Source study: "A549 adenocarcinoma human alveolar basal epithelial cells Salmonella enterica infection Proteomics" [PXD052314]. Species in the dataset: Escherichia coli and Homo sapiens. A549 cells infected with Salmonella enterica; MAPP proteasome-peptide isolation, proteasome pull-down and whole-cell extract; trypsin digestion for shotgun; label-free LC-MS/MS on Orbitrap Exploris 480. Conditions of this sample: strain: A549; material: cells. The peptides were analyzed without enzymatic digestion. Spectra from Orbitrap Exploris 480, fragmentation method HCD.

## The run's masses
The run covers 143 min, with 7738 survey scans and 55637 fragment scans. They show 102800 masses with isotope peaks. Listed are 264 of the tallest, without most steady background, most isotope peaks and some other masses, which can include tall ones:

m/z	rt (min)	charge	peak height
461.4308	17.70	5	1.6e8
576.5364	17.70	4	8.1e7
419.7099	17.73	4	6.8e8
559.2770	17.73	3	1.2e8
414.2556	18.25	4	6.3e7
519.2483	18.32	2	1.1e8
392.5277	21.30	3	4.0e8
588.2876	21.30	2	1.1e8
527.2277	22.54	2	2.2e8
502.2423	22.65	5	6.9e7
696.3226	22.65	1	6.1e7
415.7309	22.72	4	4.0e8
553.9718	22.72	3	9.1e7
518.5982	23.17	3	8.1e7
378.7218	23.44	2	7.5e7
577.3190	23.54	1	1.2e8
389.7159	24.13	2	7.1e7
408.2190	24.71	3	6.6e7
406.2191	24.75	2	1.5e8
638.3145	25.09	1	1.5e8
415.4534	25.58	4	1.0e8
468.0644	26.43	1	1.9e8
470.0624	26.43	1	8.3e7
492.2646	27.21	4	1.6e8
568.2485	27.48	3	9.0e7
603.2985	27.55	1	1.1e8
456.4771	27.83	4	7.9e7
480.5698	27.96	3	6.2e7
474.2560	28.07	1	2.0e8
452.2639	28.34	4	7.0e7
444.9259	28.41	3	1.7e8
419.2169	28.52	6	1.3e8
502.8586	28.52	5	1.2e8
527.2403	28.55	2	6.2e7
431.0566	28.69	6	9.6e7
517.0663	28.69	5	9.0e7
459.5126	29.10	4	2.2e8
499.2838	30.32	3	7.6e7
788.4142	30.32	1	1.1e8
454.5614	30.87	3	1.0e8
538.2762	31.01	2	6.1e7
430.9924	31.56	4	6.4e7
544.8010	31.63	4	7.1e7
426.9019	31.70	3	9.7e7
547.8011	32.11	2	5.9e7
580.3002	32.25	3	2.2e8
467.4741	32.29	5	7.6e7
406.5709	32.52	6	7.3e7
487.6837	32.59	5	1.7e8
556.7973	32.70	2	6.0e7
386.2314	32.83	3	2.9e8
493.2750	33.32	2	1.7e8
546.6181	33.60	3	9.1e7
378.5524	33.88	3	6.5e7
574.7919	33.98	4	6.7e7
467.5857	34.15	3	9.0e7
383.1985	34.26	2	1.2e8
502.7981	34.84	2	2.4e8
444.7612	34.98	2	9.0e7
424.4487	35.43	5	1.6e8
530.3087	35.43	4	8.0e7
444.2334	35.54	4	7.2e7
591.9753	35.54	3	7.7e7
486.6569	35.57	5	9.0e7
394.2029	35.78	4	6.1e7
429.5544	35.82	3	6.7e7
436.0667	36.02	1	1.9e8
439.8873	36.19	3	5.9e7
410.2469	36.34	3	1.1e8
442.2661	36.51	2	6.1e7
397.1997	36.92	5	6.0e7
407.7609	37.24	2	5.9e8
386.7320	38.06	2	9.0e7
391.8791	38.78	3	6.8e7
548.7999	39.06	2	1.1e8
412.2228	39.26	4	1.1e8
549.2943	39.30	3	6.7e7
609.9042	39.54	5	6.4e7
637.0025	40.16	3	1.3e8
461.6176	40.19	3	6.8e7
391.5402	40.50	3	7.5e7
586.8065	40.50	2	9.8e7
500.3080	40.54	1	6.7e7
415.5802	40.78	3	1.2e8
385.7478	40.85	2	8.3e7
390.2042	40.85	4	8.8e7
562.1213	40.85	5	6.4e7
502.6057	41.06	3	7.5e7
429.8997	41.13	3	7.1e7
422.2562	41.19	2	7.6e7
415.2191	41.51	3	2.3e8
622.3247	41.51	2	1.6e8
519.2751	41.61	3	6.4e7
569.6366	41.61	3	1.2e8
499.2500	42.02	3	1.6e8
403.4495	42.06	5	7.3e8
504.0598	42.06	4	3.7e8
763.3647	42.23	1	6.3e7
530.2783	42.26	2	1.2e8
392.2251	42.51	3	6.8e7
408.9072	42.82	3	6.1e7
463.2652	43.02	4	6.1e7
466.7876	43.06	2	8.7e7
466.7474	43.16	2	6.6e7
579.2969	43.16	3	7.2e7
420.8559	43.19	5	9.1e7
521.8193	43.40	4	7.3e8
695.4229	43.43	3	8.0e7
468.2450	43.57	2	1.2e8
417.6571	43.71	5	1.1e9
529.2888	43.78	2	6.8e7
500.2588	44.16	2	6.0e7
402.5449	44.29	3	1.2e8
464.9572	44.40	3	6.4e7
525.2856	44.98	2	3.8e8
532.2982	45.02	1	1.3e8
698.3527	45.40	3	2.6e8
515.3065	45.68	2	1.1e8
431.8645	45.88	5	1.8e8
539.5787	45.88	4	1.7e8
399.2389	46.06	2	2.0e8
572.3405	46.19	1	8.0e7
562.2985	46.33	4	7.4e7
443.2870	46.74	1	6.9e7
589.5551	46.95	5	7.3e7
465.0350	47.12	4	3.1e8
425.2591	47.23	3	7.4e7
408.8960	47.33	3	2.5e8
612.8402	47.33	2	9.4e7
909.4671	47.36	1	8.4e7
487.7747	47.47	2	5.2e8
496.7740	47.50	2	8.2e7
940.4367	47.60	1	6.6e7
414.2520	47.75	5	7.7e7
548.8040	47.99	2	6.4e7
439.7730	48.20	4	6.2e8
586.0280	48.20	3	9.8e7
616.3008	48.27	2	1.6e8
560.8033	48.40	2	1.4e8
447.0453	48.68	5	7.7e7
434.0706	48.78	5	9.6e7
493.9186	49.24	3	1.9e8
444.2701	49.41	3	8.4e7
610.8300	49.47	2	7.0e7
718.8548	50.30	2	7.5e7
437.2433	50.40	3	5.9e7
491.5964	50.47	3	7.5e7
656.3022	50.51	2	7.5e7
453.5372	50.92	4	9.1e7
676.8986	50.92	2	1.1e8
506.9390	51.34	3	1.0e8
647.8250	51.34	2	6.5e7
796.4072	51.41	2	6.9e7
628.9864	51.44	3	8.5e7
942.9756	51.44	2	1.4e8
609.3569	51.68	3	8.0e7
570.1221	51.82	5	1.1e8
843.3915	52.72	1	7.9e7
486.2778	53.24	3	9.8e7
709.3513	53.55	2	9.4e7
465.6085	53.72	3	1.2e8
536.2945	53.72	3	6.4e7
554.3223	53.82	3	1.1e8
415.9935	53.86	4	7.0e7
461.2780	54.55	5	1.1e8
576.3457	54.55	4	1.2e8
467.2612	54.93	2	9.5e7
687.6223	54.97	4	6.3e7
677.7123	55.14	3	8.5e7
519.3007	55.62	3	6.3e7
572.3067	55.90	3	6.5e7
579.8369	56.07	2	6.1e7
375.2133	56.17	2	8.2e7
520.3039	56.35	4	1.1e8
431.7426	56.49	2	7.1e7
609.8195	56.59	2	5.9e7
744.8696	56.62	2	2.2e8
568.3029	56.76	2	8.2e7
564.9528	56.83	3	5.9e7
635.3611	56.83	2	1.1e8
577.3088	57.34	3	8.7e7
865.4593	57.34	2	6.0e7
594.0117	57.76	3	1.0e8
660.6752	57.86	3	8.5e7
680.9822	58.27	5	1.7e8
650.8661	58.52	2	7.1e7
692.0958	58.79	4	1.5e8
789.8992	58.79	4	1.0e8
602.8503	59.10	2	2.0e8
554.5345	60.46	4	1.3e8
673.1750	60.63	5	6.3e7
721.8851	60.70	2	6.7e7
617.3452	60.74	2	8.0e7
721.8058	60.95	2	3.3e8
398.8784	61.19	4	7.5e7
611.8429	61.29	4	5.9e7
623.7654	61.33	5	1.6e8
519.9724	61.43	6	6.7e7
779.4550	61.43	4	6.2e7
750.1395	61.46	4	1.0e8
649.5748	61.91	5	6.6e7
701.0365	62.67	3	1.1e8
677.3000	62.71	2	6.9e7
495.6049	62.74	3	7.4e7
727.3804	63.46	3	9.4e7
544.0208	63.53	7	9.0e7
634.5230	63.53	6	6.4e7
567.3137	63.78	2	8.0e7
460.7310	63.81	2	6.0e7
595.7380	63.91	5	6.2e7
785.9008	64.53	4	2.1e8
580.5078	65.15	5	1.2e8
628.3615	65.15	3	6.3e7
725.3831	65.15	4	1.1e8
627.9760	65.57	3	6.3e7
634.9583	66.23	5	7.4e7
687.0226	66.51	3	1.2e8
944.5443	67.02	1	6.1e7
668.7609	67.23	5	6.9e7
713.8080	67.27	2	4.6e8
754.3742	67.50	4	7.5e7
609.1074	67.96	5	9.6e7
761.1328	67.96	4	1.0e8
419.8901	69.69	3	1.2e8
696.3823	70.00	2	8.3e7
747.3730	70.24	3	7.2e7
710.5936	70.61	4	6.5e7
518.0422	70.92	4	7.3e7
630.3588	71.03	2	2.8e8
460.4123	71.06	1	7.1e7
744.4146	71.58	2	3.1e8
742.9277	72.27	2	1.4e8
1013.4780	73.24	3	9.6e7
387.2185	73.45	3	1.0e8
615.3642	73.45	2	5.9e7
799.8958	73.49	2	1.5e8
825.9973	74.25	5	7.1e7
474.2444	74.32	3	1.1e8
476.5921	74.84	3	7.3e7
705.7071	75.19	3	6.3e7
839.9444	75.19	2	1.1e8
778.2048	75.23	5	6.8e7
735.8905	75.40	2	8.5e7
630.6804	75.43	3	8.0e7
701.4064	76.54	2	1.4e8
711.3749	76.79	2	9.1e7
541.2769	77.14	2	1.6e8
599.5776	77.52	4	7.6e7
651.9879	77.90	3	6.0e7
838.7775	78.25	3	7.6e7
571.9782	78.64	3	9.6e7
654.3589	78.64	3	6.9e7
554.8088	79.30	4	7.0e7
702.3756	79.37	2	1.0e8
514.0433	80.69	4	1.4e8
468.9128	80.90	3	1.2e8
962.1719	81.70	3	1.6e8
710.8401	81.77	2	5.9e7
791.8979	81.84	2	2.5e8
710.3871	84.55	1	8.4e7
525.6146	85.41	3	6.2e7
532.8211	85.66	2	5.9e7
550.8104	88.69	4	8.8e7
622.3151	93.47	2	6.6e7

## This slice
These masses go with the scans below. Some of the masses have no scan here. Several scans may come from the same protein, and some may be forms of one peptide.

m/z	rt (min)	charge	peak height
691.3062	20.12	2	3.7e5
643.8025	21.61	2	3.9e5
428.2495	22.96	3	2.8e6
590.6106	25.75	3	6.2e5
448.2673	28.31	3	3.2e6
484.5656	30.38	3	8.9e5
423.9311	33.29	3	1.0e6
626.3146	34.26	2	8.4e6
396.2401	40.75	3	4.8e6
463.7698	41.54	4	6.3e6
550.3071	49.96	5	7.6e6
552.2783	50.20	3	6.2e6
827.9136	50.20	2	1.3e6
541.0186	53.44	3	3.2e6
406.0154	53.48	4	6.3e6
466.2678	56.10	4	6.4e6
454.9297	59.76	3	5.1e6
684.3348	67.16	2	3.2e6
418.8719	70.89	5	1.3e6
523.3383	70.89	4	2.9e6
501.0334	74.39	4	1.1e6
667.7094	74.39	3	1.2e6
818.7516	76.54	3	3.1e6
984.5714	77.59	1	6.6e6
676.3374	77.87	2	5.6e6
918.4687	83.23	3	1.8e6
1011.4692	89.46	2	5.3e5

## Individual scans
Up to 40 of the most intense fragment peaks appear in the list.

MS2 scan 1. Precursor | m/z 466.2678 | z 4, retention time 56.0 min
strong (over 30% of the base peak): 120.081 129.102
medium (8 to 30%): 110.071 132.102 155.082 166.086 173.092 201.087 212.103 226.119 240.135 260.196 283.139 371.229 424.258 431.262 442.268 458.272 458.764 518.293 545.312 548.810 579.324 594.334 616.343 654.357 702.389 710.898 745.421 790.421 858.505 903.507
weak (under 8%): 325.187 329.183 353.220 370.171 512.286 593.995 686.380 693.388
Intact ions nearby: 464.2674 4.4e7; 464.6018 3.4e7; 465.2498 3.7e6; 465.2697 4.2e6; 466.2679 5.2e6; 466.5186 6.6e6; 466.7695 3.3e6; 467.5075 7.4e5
Proposed sequence: AEKLPNLTHLNLSGNKL, probability 0.99
Annotated peaks: immonium H = 110.071, y1 = 132.102, a2 = 173.092, b2 = 201.087, y2 = 260.196, LPN internal = 325.187, b3 = 329.183, EKL-H2O internal = 353.220, EKL internal = 371.229, b4-H2O = 424.258, y4 = 431.262, b4 = 442.268, y5 = 518.293, y10^2 = 548.810, b11^2 = 616.343, y13-NH3^2 = 702.389, y13^2 = 710.898, y7 = 745.421, y8 = 858.505

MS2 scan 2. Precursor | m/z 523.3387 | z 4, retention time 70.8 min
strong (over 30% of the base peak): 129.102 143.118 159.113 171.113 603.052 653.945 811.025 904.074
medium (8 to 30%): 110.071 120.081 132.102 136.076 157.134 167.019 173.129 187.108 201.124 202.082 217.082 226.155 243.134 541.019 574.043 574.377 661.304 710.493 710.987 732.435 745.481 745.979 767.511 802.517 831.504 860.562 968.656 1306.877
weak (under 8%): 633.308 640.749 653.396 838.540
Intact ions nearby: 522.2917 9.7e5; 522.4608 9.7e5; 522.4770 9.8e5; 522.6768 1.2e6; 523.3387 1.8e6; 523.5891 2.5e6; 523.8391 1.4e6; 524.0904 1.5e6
Proposed sequence: GLISVSNLPKLPKLKKLEL, probability 0.99
Annotated peaks: y1 = 132.102, a2 = 143.118, SV-CO internal = 159.113, b2 = 171.113, IS-CO internal = 173.129, SV internal = 187.108, IS internal = 201.124, SN internal = 202.082, PK internal = 226.155, y2-H2O = 243.134, y14^3 = 541.019, y15^3 = 574.043, y15^3 13C = 574.377, y16^3 = 603.052, y17^3 = 640.749, y11^2 = 653.945, y12^2 = 710.493, y13^2 = 767.511, y14-NH3^2 = 802.517, y14^2 = 811.025, y15^2 = 860.562, y16^2 = 904.074, y8 = 968.656, y11 = 1306.877

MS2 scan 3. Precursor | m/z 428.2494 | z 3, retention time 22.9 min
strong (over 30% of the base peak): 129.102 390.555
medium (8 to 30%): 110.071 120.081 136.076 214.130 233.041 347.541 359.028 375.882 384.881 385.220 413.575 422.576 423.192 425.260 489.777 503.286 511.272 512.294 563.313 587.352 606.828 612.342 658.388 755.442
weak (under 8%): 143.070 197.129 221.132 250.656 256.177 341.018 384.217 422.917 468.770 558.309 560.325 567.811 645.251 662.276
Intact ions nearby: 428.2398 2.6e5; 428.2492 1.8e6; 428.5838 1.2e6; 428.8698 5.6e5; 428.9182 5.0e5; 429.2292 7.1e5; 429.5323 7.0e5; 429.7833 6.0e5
Proposed sequence: RNRTPAAVREL, probability 0.99
Annotated peaks: b3^2 = 214.130, b7^2 = 384.217, p-NH3^3 = 422.576, b9-NH3^2 = 503.286, b4-NH3 = 511.272, b10-NH3^2 = 567.811, y5 = 587.352, y6 = 658.388, y7 = 755.442

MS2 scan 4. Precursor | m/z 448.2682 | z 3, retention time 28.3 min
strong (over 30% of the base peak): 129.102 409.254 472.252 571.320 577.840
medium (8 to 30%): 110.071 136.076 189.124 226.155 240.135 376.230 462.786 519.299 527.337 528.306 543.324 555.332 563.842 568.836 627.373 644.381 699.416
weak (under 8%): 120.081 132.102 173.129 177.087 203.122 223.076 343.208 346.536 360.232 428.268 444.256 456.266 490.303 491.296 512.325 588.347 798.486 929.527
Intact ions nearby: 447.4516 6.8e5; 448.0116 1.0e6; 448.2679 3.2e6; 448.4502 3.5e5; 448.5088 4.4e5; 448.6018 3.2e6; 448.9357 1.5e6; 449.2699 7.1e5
Proposed sequence: RVSEVKPKMVVA, probability 0.99
Annotated peaks: b2-NH3^2 = 120.081, y2 = 189.124, KP internal = 226.155, b3 = 343.208, a4 = 444.256, PKMV internal = 456.266, b8^2 = 462.786, b4 = 472.252, b9-H2O^2 = 519.299, b9^2 = 528.306, a5 = 543.324, PKMVV internal = 555.332, b10-H2O^2 = 568.836, b5 = 571.320, b10^2 = 577.840, b11^2 = 627.373, y6 = 644.381, b6 = 699.416

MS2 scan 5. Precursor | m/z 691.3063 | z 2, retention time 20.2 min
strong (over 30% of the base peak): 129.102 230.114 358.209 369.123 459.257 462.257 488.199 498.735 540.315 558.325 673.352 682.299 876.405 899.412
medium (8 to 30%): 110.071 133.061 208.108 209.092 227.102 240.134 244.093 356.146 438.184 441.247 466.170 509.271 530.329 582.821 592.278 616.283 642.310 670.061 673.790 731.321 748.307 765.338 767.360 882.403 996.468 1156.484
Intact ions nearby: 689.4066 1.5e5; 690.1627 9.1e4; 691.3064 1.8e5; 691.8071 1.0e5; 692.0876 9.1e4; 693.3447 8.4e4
Proposed sequence: QPCGPPADKPEEN, probability 0.99
Annotated peaks: y1 = 133.061, b2-H2O = 208.108, b2-NH3 = 209.092, y2-H2O = 244.093, PEE internal = 356.146, b4-NH3 = 369.123, b5-NH3 = 466.170, y4 = 488.199, y9^2 = 498.735, PPADK internal = 509.271, p-H2O^2 = 682.299, y6 = 731.321, b8-H2O = 748.307, b9-H2O = 876.405, y8 = 899.412, y9 = 996.468, y11 = 1156.484

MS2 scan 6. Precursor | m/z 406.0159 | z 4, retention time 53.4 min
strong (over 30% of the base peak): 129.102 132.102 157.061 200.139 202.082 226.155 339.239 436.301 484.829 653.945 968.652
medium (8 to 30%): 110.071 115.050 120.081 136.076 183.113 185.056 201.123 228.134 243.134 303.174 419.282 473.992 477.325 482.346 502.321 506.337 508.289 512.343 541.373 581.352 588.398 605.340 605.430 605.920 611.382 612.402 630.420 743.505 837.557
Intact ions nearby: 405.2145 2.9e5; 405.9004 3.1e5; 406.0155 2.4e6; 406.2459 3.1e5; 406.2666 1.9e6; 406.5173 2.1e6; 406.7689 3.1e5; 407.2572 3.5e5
Compared with scan 2, this peptide measures about 469.29 Da lighter. Shared peaks include that scan's y1, y8 and y11^2.
Proposed sequence: SNLPKLPKLKKLEL, probability 0.99
Annotated peaks: y1 = 132.102, b2-NH3 = 185.056, NL-CO internal = 200.139, b2 = 202.082, PK internal = 226.155, NL internal = 228.134, y2-H2O = 243.134, LPK internal = 339.239, y7^2 = 436.301, y12^3 = 473.992, y8^2 = 484.829, y4 = 502.321, y9^2 = 541.373, y5-H2O = 612.402, y5 = 630.420, y11^2 = 653.945, y6 = 743.505, y8 = 968.652

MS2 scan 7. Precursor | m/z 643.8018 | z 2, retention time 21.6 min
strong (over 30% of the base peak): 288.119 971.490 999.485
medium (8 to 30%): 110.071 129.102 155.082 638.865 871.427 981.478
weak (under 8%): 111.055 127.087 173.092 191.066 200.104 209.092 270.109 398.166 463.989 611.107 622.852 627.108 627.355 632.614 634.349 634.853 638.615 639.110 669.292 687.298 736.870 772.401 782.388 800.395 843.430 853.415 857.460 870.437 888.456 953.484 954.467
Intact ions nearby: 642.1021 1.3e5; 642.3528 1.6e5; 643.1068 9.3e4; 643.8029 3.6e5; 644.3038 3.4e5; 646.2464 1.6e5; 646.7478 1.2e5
Proposed sequence: EGENTRIAQPGD, probability 0.99
Annotated peaks: PG-CO internal = 127.087, PG internal = 155.082, y2 = 191.066, AQ internal = 200.104, y3-H2O = 270.109, y3 = 288.119, y4-H2O = 398.166, b6-H2O = 669.292, b7 = 800.395, a8 = 843.430, b8-H2O = 853.415, b8 = 871.427, y9-H2O = 953.484, y9-NH3 = 954.467, y9 = 971.490, b9-H2O = 981.478, b9 = 999.485

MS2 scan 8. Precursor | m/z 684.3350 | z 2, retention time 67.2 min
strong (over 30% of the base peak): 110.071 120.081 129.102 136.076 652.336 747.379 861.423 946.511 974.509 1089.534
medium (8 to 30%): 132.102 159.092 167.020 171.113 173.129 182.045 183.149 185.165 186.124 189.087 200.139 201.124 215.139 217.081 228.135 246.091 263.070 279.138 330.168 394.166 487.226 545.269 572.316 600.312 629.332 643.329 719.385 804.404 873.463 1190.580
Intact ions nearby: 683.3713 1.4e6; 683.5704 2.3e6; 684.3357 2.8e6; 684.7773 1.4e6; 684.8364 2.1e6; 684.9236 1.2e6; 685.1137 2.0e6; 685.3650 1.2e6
Proposed sequence: SENRIFGGLDM[Oxidation]L, probability 0.99
Annotated peaks: immonium F = 120.081, y1 = 132.102, GL internal = 171.113, a2 = 189.087, y2-CH4SO = 215.139, b2 = 217.081, GGL internal = 228.135, DM[Oxidation] internal = 263.070, y2 = 279.138, y3-CH4SO = 330.168, y3 = 394.166, b4 = 487.226, b10^2 = 545.269, a5 = 572.316, b5 = 600.312, p-CH4SO^2 = 652.336, a6 = 719.385, b6 = 747.379, b7 = 804.404, b8 = 861.423, a9 = 946.511, b9 = 974.509, b10 = 1089.534

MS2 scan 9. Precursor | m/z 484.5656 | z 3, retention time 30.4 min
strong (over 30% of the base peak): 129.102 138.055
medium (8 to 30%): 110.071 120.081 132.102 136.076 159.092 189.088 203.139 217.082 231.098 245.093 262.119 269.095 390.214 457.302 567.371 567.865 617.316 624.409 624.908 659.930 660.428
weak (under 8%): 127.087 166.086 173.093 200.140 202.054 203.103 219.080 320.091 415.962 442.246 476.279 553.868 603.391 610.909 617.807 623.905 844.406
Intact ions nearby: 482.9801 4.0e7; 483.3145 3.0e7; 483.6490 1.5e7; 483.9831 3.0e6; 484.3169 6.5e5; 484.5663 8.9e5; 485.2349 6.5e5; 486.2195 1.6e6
Proposed sequence: AM[Oxidation]TEEEKNIKWG, probability 0.90
Annotated peaks: immonium W = 159.092, b2 = 219.080, y2 = 262.119, y3 = 390.214, y10^2 = 617.316

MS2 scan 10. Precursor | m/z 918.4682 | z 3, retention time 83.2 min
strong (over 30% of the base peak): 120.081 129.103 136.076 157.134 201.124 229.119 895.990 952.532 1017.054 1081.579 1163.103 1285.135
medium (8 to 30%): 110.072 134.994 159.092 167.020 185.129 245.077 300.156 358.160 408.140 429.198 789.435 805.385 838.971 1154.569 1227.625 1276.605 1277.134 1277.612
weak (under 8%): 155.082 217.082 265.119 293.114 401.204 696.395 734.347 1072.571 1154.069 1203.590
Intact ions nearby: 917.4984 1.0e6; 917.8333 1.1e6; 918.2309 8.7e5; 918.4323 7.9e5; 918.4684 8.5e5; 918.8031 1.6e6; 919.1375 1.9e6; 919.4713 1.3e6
Proposed sequence: ALDEYEELNVWQVNASRTRITFV, probability 0.90
Annotated peaks: immonium F = 120.081, immonium Y = 136.076, a2 = 157.134, immonium W = 159.092, b2 = 185.129, LD-CO internal = 201.124, DE-CO internal = 217.082, LD internal = 229.119, DE internal = 245.077, EY-CO internal = 265.119, EY internal = 293.114, b3 = 300.156, LDE internal = 358.160, a4 = 401.204, DEY internal = 408.140, b4 = 429.198, y12^2 = 696.395, y13^2 = 789.435, y14^2 = 838.971, y15^2 = 895.990, y16^2 = 952.532, y17^2 = 1017.054, y18-H2O^2 = 1072.571, y18^2 = 1081.579, y19^2 = 1163.103, y20^2 = 1227.625, y21^2 = 1285.135

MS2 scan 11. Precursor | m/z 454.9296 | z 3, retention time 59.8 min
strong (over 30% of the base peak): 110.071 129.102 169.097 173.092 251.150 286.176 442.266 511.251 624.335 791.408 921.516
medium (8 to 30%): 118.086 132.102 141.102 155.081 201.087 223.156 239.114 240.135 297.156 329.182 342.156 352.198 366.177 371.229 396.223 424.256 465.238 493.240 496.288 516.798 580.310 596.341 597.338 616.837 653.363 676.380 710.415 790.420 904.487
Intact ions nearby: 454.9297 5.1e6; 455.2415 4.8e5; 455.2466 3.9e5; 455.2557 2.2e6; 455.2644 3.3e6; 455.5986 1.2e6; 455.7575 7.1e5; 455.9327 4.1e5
Against scan 1, this peptide measures about 499.28 Da lighter. Shared peaks include that scan's b2, b3, b4 and y1.
Proposed sequence: AEKLPNLTHLNL, probability 0.99
Annotated peaks: immonium H = 110.071, y1 = 132.102, a2 = 173.092, b2 = 201.087, y4-NH3^2 = 240.135, b3 = 329.182, LTH internal = 352.198, EKL internal = 371.229, b4-H2O = 424.256, b4 = 442.266, y4 = 496.288, y5-NH3 = 580.310, y5 = 597.338, b6 = 653.363, PNLTHL internal = 676.380, y6 = 710.415, y8-NH3 = 904.487, y8 = 921.516

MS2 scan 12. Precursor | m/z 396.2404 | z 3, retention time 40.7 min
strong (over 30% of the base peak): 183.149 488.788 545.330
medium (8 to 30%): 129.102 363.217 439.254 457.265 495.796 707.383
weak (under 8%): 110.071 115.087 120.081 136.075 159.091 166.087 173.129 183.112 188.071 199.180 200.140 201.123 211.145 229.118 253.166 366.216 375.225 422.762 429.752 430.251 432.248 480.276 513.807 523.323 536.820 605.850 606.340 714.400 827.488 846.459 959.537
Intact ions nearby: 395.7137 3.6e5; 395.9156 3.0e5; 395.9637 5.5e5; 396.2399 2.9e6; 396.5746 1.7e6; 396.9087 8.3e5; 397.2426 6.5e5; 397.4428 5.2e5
Proposed sequence: PILRTGFRQV, probability 0.98
Annotated peaks: immonium F = 120.081, a2 = 183.149, b2 = 211.145, y2-NH3 = 229.118, y7^2 = 432.248, y8-NH3^2 = 480.276, y8^2 = 488.788, y9-NH3^2 = 536.820, y9^2 = 545.330, y5 = 606.340, y6 = 707.383, y7-NH3 = 846.459, y8-NH3 = 959.537

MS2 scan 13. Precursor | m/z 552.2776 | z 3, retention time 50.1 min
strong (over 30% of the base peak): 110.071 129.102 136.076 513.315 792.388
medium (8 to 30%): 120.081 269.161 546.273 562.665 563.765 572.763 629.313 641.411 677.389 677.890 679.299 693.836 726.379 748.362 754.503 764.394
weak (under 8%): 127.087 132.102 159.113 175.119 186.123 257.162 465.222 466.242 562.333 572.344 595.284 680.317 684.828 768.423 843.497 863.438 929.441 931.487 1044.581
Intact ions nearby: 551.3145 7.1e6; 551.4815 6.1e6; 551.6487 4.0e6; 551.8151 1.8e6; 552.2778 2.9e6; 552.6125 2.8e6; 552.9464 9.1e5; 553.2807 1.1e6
Proposed sequence: [Acetyl]-TDRYTIHSQLEHL, probability 0.99
Annotated peaks: immonium H = 110.071, y1 = 132.102, immonium Y = 136.076, y2 = 269.161, b7^2 = 465.222, IHSQ internal = 466.242, p-H2O^3 = 546.273, b9-H2O^2 = 563.765, b10^2 = 629.313, b5 = 679.299, b11-H2O^2 = 684.828, b11^2 = 693.836, y6 = 726.379, a6 = 764.394, b6 = 792.388, y7 = 863.438, b7 = 929.441

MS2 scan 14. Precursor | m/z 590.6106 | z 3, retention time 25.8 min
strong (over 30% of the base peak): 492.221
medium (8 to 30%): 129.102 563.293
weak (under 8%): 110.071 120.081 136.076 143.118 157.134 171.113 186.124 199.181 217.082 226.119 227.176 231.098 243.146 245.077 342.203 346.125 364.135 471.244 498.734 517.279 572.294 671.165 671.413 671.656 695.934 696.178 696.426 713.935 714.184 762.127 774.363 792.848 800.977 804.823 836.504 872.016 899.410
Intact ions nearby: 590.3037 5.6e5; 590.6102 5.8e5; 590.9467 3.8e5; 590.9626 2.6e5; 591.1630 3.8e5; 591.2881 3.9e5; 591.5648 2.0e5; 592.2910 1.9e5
Proposed sequence: KM[Oxidation]LQPCGPPADKPEEN, probability 0.60
Annotated peaks: y2-NH3 = 245.077, y9^2 = 498.734, b4 = 517.279, b7 = 774.363, y8 = 899.410

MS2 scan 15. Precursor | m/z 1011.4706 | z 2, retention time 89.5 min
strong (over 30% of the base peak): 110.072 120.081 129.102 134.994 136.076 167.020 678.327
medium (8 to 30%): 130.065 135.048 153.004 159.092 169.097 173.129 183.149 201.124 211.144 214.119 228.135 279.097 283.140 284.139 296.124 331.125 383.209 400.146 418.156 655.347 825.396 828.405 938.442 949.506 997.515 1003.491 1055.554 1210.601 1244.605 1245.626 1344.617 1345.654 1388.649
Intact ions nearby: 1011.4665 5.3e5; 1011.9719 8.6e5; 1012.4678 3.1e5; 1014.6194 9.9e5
Proposed sequence: SDQSVNFGFSKFPWVNY, probability 0.90
Annotated peaks: immonium F = 120.081, immonium Y = 136.076, immonium W = 159.092, y2-NH3 = 279.097, y2 = 296.124, b3 = 331.125, PWV internal = 383.209, b4-H2O = 400.146, b4 = 418.156, y5 = 678.327, y6 = 825.396, y10 = 1244.605, b12 = 1344.617

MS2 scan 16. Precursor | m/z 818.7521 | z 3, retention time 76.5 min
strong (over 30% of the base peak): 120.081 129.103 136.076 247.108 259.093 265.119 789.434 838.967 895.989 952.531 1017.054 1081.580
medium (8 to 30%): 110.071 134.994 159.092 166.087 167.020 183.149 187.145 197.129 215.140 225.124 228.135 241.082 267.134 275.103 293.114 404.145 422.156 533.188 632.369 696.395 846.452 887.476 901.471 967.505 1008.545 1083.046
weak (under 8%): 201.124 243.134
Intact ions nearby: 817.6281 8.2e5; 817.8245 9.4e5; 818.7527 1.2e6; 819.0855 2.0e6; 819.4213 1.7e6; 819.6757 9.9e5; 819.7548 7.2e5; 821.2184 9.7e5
Against scan 10, the neutral mass is about 299.15 Da lighter. Shared peaks include scan 10's y12^2, y13^2, y14^2, y15^2, y16^2, y17^2 and y18^2.
Proposed sequence: EYEELNVWQVNASRTRITFV, probability 0.90
Annotated peaks: immonium F = 120.081, immonium Y = 136.076, immonium W = 159.092, IT-CO internal = 187.145, IT-H2O internal = 197.129, IT internal = 215.140, EL-H2O internal = 225.124, LN internal = 228.135, EE-H2O internal = 241.082, EL internal = 243.134, EE internal = 259.093, a2 = 265.119, b2-H2O = 275.103, b2 = 293.114, b3-H2O = 404.145, b3 = 422.156, b4-H2O = 533.188, y11^2 = 632.369, y12^2 = 696.395, y13^2 = 789.434, y14^2 = 838.967, y15-NH3^2 = 887.476, y15^2 = 895.989, y16^2 = 952.531, y17-NH3^2 = 1008.545, y17^2 = 1017.054, y18^2 = 1081.580

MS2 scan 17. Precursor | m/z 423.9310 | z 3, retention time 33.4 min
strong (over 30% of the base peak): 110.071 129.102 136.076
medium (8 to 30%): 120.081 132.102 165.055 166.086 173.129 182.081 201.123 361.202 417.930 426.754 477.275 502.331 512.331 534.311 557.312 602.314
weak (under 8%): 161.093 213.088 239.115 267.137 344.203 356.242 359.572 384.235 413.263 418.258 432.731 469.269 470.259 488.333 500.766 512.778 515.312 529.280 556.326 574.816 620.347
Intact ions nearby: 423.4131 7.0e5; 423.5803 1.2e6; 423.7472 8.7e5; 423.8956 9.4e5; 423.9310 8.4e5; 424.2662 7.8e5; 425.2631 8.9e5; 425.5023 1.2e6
Proposed sequence: RNLKLKLHTF, probability 0.90
Annotated peaks: immonium H = 110.071, immonium F = 120.081, y1 = 166.086, y2 = 267.137, a3 = 356.242, b3 = 384.235, p-H2O^3 = 417.930, p-NH3^3 = 418.258, b8^2 = 502.331, b4 = 512.331

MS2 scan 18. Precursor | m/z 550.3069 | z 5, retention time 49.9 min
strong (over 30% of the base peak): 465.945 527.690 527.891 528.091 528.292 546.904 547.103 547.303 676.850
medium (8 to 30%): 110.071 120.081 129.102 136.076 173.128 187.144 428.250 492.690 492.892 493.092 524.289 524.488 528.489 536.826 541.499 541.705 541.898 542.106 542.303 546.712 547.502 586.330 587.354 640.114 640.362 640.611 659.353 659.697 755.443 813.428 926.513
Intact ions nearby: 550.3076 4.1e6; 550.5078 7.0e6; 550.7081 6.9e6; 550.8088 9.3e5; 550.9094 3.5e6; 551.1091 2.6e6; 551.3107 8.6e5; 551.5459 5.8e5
Proposed sequence: [Acetyl]-MDMKRRIHLELRNRTPAAVREL, probability 0.60
Annotated peaks: immonium H = 110.071, y11^3 = 428.250, y12^3 = 465.945, y20^5 = 492.690, y20^5 13C = 492.892, y20^5 13C2 = 493.092, p-H2O^5 = 546.712, p-NH3^5 = 546.904, p-NH3^5 13C = 547.103, p-NH3^5 13C2 = 547.303, p-NH3^5 13C3 = 547.502, y5 = 587.354, b10^2 = 676.850, y7 = 755.443

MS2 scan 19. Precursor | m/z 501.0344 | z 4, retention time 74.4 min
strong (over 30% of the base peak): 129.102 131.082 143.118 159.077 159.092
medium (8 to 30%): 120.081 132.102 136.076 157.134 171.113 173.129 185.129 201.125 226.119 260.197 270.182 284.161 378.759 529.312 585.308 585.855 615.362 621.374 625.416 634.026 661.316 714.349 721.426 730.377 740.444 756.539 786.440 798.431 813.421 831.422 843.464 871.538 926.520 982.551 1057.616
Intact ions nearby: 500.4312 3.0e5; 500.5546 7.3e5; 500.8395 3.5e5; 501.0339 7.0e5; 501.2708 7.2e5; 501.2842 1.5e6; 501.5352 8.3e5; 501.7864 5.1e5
Proposed sequence: TGSADKTVALWDLRNLKL, probability 0.99
Annotated peaks: a2 = 131.082, y1 = 132.102, VA-CO internal = 143.118, AL-CO internal = 157.134, b2 = 159.077, immonium W = 159.092, VA internal = 171.113, TV-CO internal = 173.129, AL internal = 185.129, TV internal = 201.125, y2 = 260.197, y6^2 = 378.759, y8^2 = 529.312, y9^2 = 585.855, y10^2 = 621.374, y17^3 = 634.026, b7 = 661.316, y12^2 = 721.426, b9 = 831.422, y7 = 871.538, y8 = 1057.616

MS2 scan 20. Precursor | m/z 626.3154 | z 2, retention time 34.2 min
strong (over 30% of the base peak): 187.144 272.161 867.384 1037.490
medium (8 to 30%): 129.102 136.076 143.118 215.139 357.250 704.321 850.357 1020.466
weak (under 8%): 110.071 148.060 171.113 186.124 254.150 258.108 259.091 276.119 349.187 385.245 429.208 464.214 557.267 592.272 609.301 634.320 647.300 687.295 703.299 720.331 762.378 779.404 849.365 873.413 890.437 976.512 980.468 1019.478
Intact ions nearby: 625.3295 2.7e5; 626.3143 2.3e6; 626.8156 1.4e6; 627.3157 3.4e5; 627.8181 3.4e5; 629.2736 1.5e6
Proposed sequence: TLGLYGKDQQE, probability 0.90
Annotated peaks: immonium Y = 136.076, LG-CO internal = 143.118, y1 = 148.060, LG internal = 171.113, GK internal = 186.124, a2 = 187.144, b2 = 215.139, b3-H2O = 254.150, y2-H2O = 258.108, y2-NH3 = 259.091, b3 = 272.161, y2 = 276.119, YGK internal = 349.187, a4 = 357.250, b4 = 385.245, GKDQ internal = 429.208, YGKD internal = 464.214, y5 = 647.300, y6-NH3 = 687.295, y6 = 704.321, y7-NH3 = 850.357, y7 = 867.384, b9 = 976.512, y8 = 980.468, y9-H2O = 1019.478, y9-NH3 = 1020.466, y9 = 1037.490

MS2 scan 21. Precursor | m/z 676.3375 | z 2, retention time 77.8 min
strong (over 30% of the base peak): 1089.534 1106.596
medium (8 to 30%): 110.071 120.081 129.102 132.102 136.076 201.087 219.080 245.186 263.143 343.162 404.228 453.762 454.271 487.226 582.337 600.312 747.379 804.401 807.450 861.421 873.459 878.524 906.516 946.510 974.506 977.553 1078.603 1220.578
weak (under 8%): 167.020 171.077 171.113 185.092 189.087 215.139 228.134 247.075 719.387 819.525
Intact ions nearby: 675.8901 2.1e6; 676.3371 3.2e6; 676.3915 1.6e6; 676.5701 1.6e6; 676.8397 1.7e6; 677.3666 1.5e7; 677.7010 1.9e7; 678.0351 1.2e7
Compared with scan 8, the neutral mass is about 16.00 Da lighter. The peaks in common include scan 8's b4, b5, b6, b7, b8, b9, b10 and y1. Moved by the same mass: scan 8's y2 to 263.143.
Proposed sequence: SENRIFGGLDML, probability 0.99
Annotated peaks: immonium F = 120.081, y1 = 132.102, GL internal = 171.113, a2 = 189.087, DM-CO internal = 219.080, GGL internal = 228.134, DM internal = 247.075, y2 = 263.143, GGLD internal = 343.162, b4 = 487.226, b5 = 600.312, a6 = 719.387, b6 = 747.379, b7 = 804.401, b8 = 861.421, a9 = 946.510, b9 = 974.506, b10 = 1089.534, b11 = 1220.578

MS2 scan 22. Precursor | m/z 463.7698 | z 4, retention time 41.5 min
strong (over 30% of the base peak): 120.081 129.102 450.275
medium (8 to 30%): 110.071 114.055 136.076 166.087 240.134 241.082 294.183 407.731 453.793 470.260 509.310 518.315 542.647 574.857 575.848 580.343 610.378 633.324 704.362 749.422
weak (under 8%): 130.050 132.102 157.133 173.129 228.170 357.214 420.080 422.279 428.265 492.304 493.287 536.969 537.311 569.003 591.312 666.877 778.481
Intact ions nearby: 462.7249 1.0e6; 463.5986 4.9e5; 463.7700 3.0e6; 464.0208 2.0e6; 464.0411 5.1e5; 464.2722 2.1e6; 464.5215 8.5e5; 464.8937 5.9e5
Proposed sequence: [Acetyl]-ALKDYALEKEKVKKF, probability 0.99
Annotated peaks: b1 = 114.055, immonium F = 120.081, immonium Y = 136.076, y1 = 166.087, KV internal = 228.170, y2 = 294.183, LKD internal = 357.214, y3 = 422.279, y7^2 = 453.793, b4 = 470.260, y8-H2O^2 = 509.310, y8^2 = 518.315, y13^3 = 542.647, y9^2 = 574.857, y14^3 = 580.343, y10^2 = 610.378, b5 = 633.324, b6 = 704.362, y12^2 = 749.422, y6 = 778.481

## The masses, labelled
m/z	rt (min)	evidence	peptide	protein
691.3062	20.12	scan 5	QPCGPPADKPEEN	SF3B5
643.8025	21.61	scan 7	EGENTRIAQPGD	MCM7
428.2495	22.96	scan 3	RNRTPAAVREL	ANP32B
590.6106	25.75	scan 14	KM[Oxidation]LQPCGPPADKPEEN (uncertain)	SF3B5, if the peptide is right
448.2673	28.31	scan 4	RVSEVKPKMVVA	MCM7
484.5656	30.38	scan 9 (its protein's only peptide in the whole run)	AM[Oxidation]TEEEKNIKWG	TUFM (rests on one peptide)
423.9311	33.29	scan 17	RNLKLKLHTF	RBBP7
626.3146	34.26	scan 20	TLGLYGKDQQE	-
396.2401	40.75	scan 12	PILRTGFRQV	MCM7
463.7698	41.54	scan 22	[Acetyl]-ALKDYALEKEKVKKF	MCM7
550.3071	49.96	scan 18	[Acetyl]-MDMKRRIHLELRNRTPAAVREL (uncertain)	ANP32B, if the peptide is right
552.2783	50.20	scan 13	[Acetyl]-TDRYTIHSQLEHL	SF3B5
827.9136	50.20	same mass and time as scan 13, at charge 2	[Acetyl]-TDRYTIHSQLEHL	SF3B5
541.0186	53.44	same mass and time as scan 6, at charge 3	SNLPKLPKLKKLEL	ANP32B
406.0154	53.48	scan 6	SNLPKLPKLKKLEL	ANP32B
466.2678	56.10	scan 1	AEKLPNLTHLNLSGNKL	ANP32B
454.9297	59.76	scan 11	AEKLPNLTHLNL	ANP32B
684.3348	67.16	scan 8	SENRIFGGLDM[Oxidation]L	ANP32B
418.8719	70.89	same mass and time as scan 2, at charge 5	GLISVSNLPKLPKLKKLEL	ANP32B
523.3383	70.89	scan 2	GLISVSNLPKLPKLKKLEL	ANP32B
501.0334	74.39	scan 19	TGSADKTVALWDLRNLKL	RBBP7 (or a close relative)
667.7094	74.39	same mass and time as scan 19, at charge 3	TGSADKTVALWDLRNLKL	RBBP7 (or a close relative)
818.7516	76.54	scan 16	EYEELNVWQVNASRTRITFV	MCM7
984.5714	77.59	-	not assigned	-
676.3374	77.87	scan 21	SENRIFGGLDML	ANP32B
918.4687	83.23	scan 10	ALDEYEELNVWQVNASRTRITFV	MCM7
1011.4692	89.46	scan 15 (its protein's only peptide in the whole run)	SDQSVNFGFSKFPWVNY	MRE11 (rests on one peptide)

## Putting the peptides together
- Scans 1, 2, 3, 6, 8, 11 and 21: 6 peptides of Acidic leucine-rich nuclear phosphoprotein 32 family member B (ANP32B, Q92688). These scans cover residues 12-22 and 53-100 of its 251 residues. Scan 18 may belong here too.
- Scans 4, 7, 10, 12, 16 and 22: 6 peptides of DNA replication licensing factor MCM7 (MCM7, P33993). These scans cover residues 2-16, 169-180, 258-269, 279-288 and 697-719 of its 719 residues.
- Scans 5 and 13: 2 peptides of Splicing factor 3B subunit 5 (SF3B5, Q9BWJ5). These scans cover residues 2-14 and 74-86 of its 86 residues. Scan 14 may belong here too.
- Scans 17 and 19: 2 peptides of Histone-binding protein RBBP7 (RBBP7, Q16576). These scans cover residues 290-312 of its 425 residues. 1 of the peptides could also come from a close relative.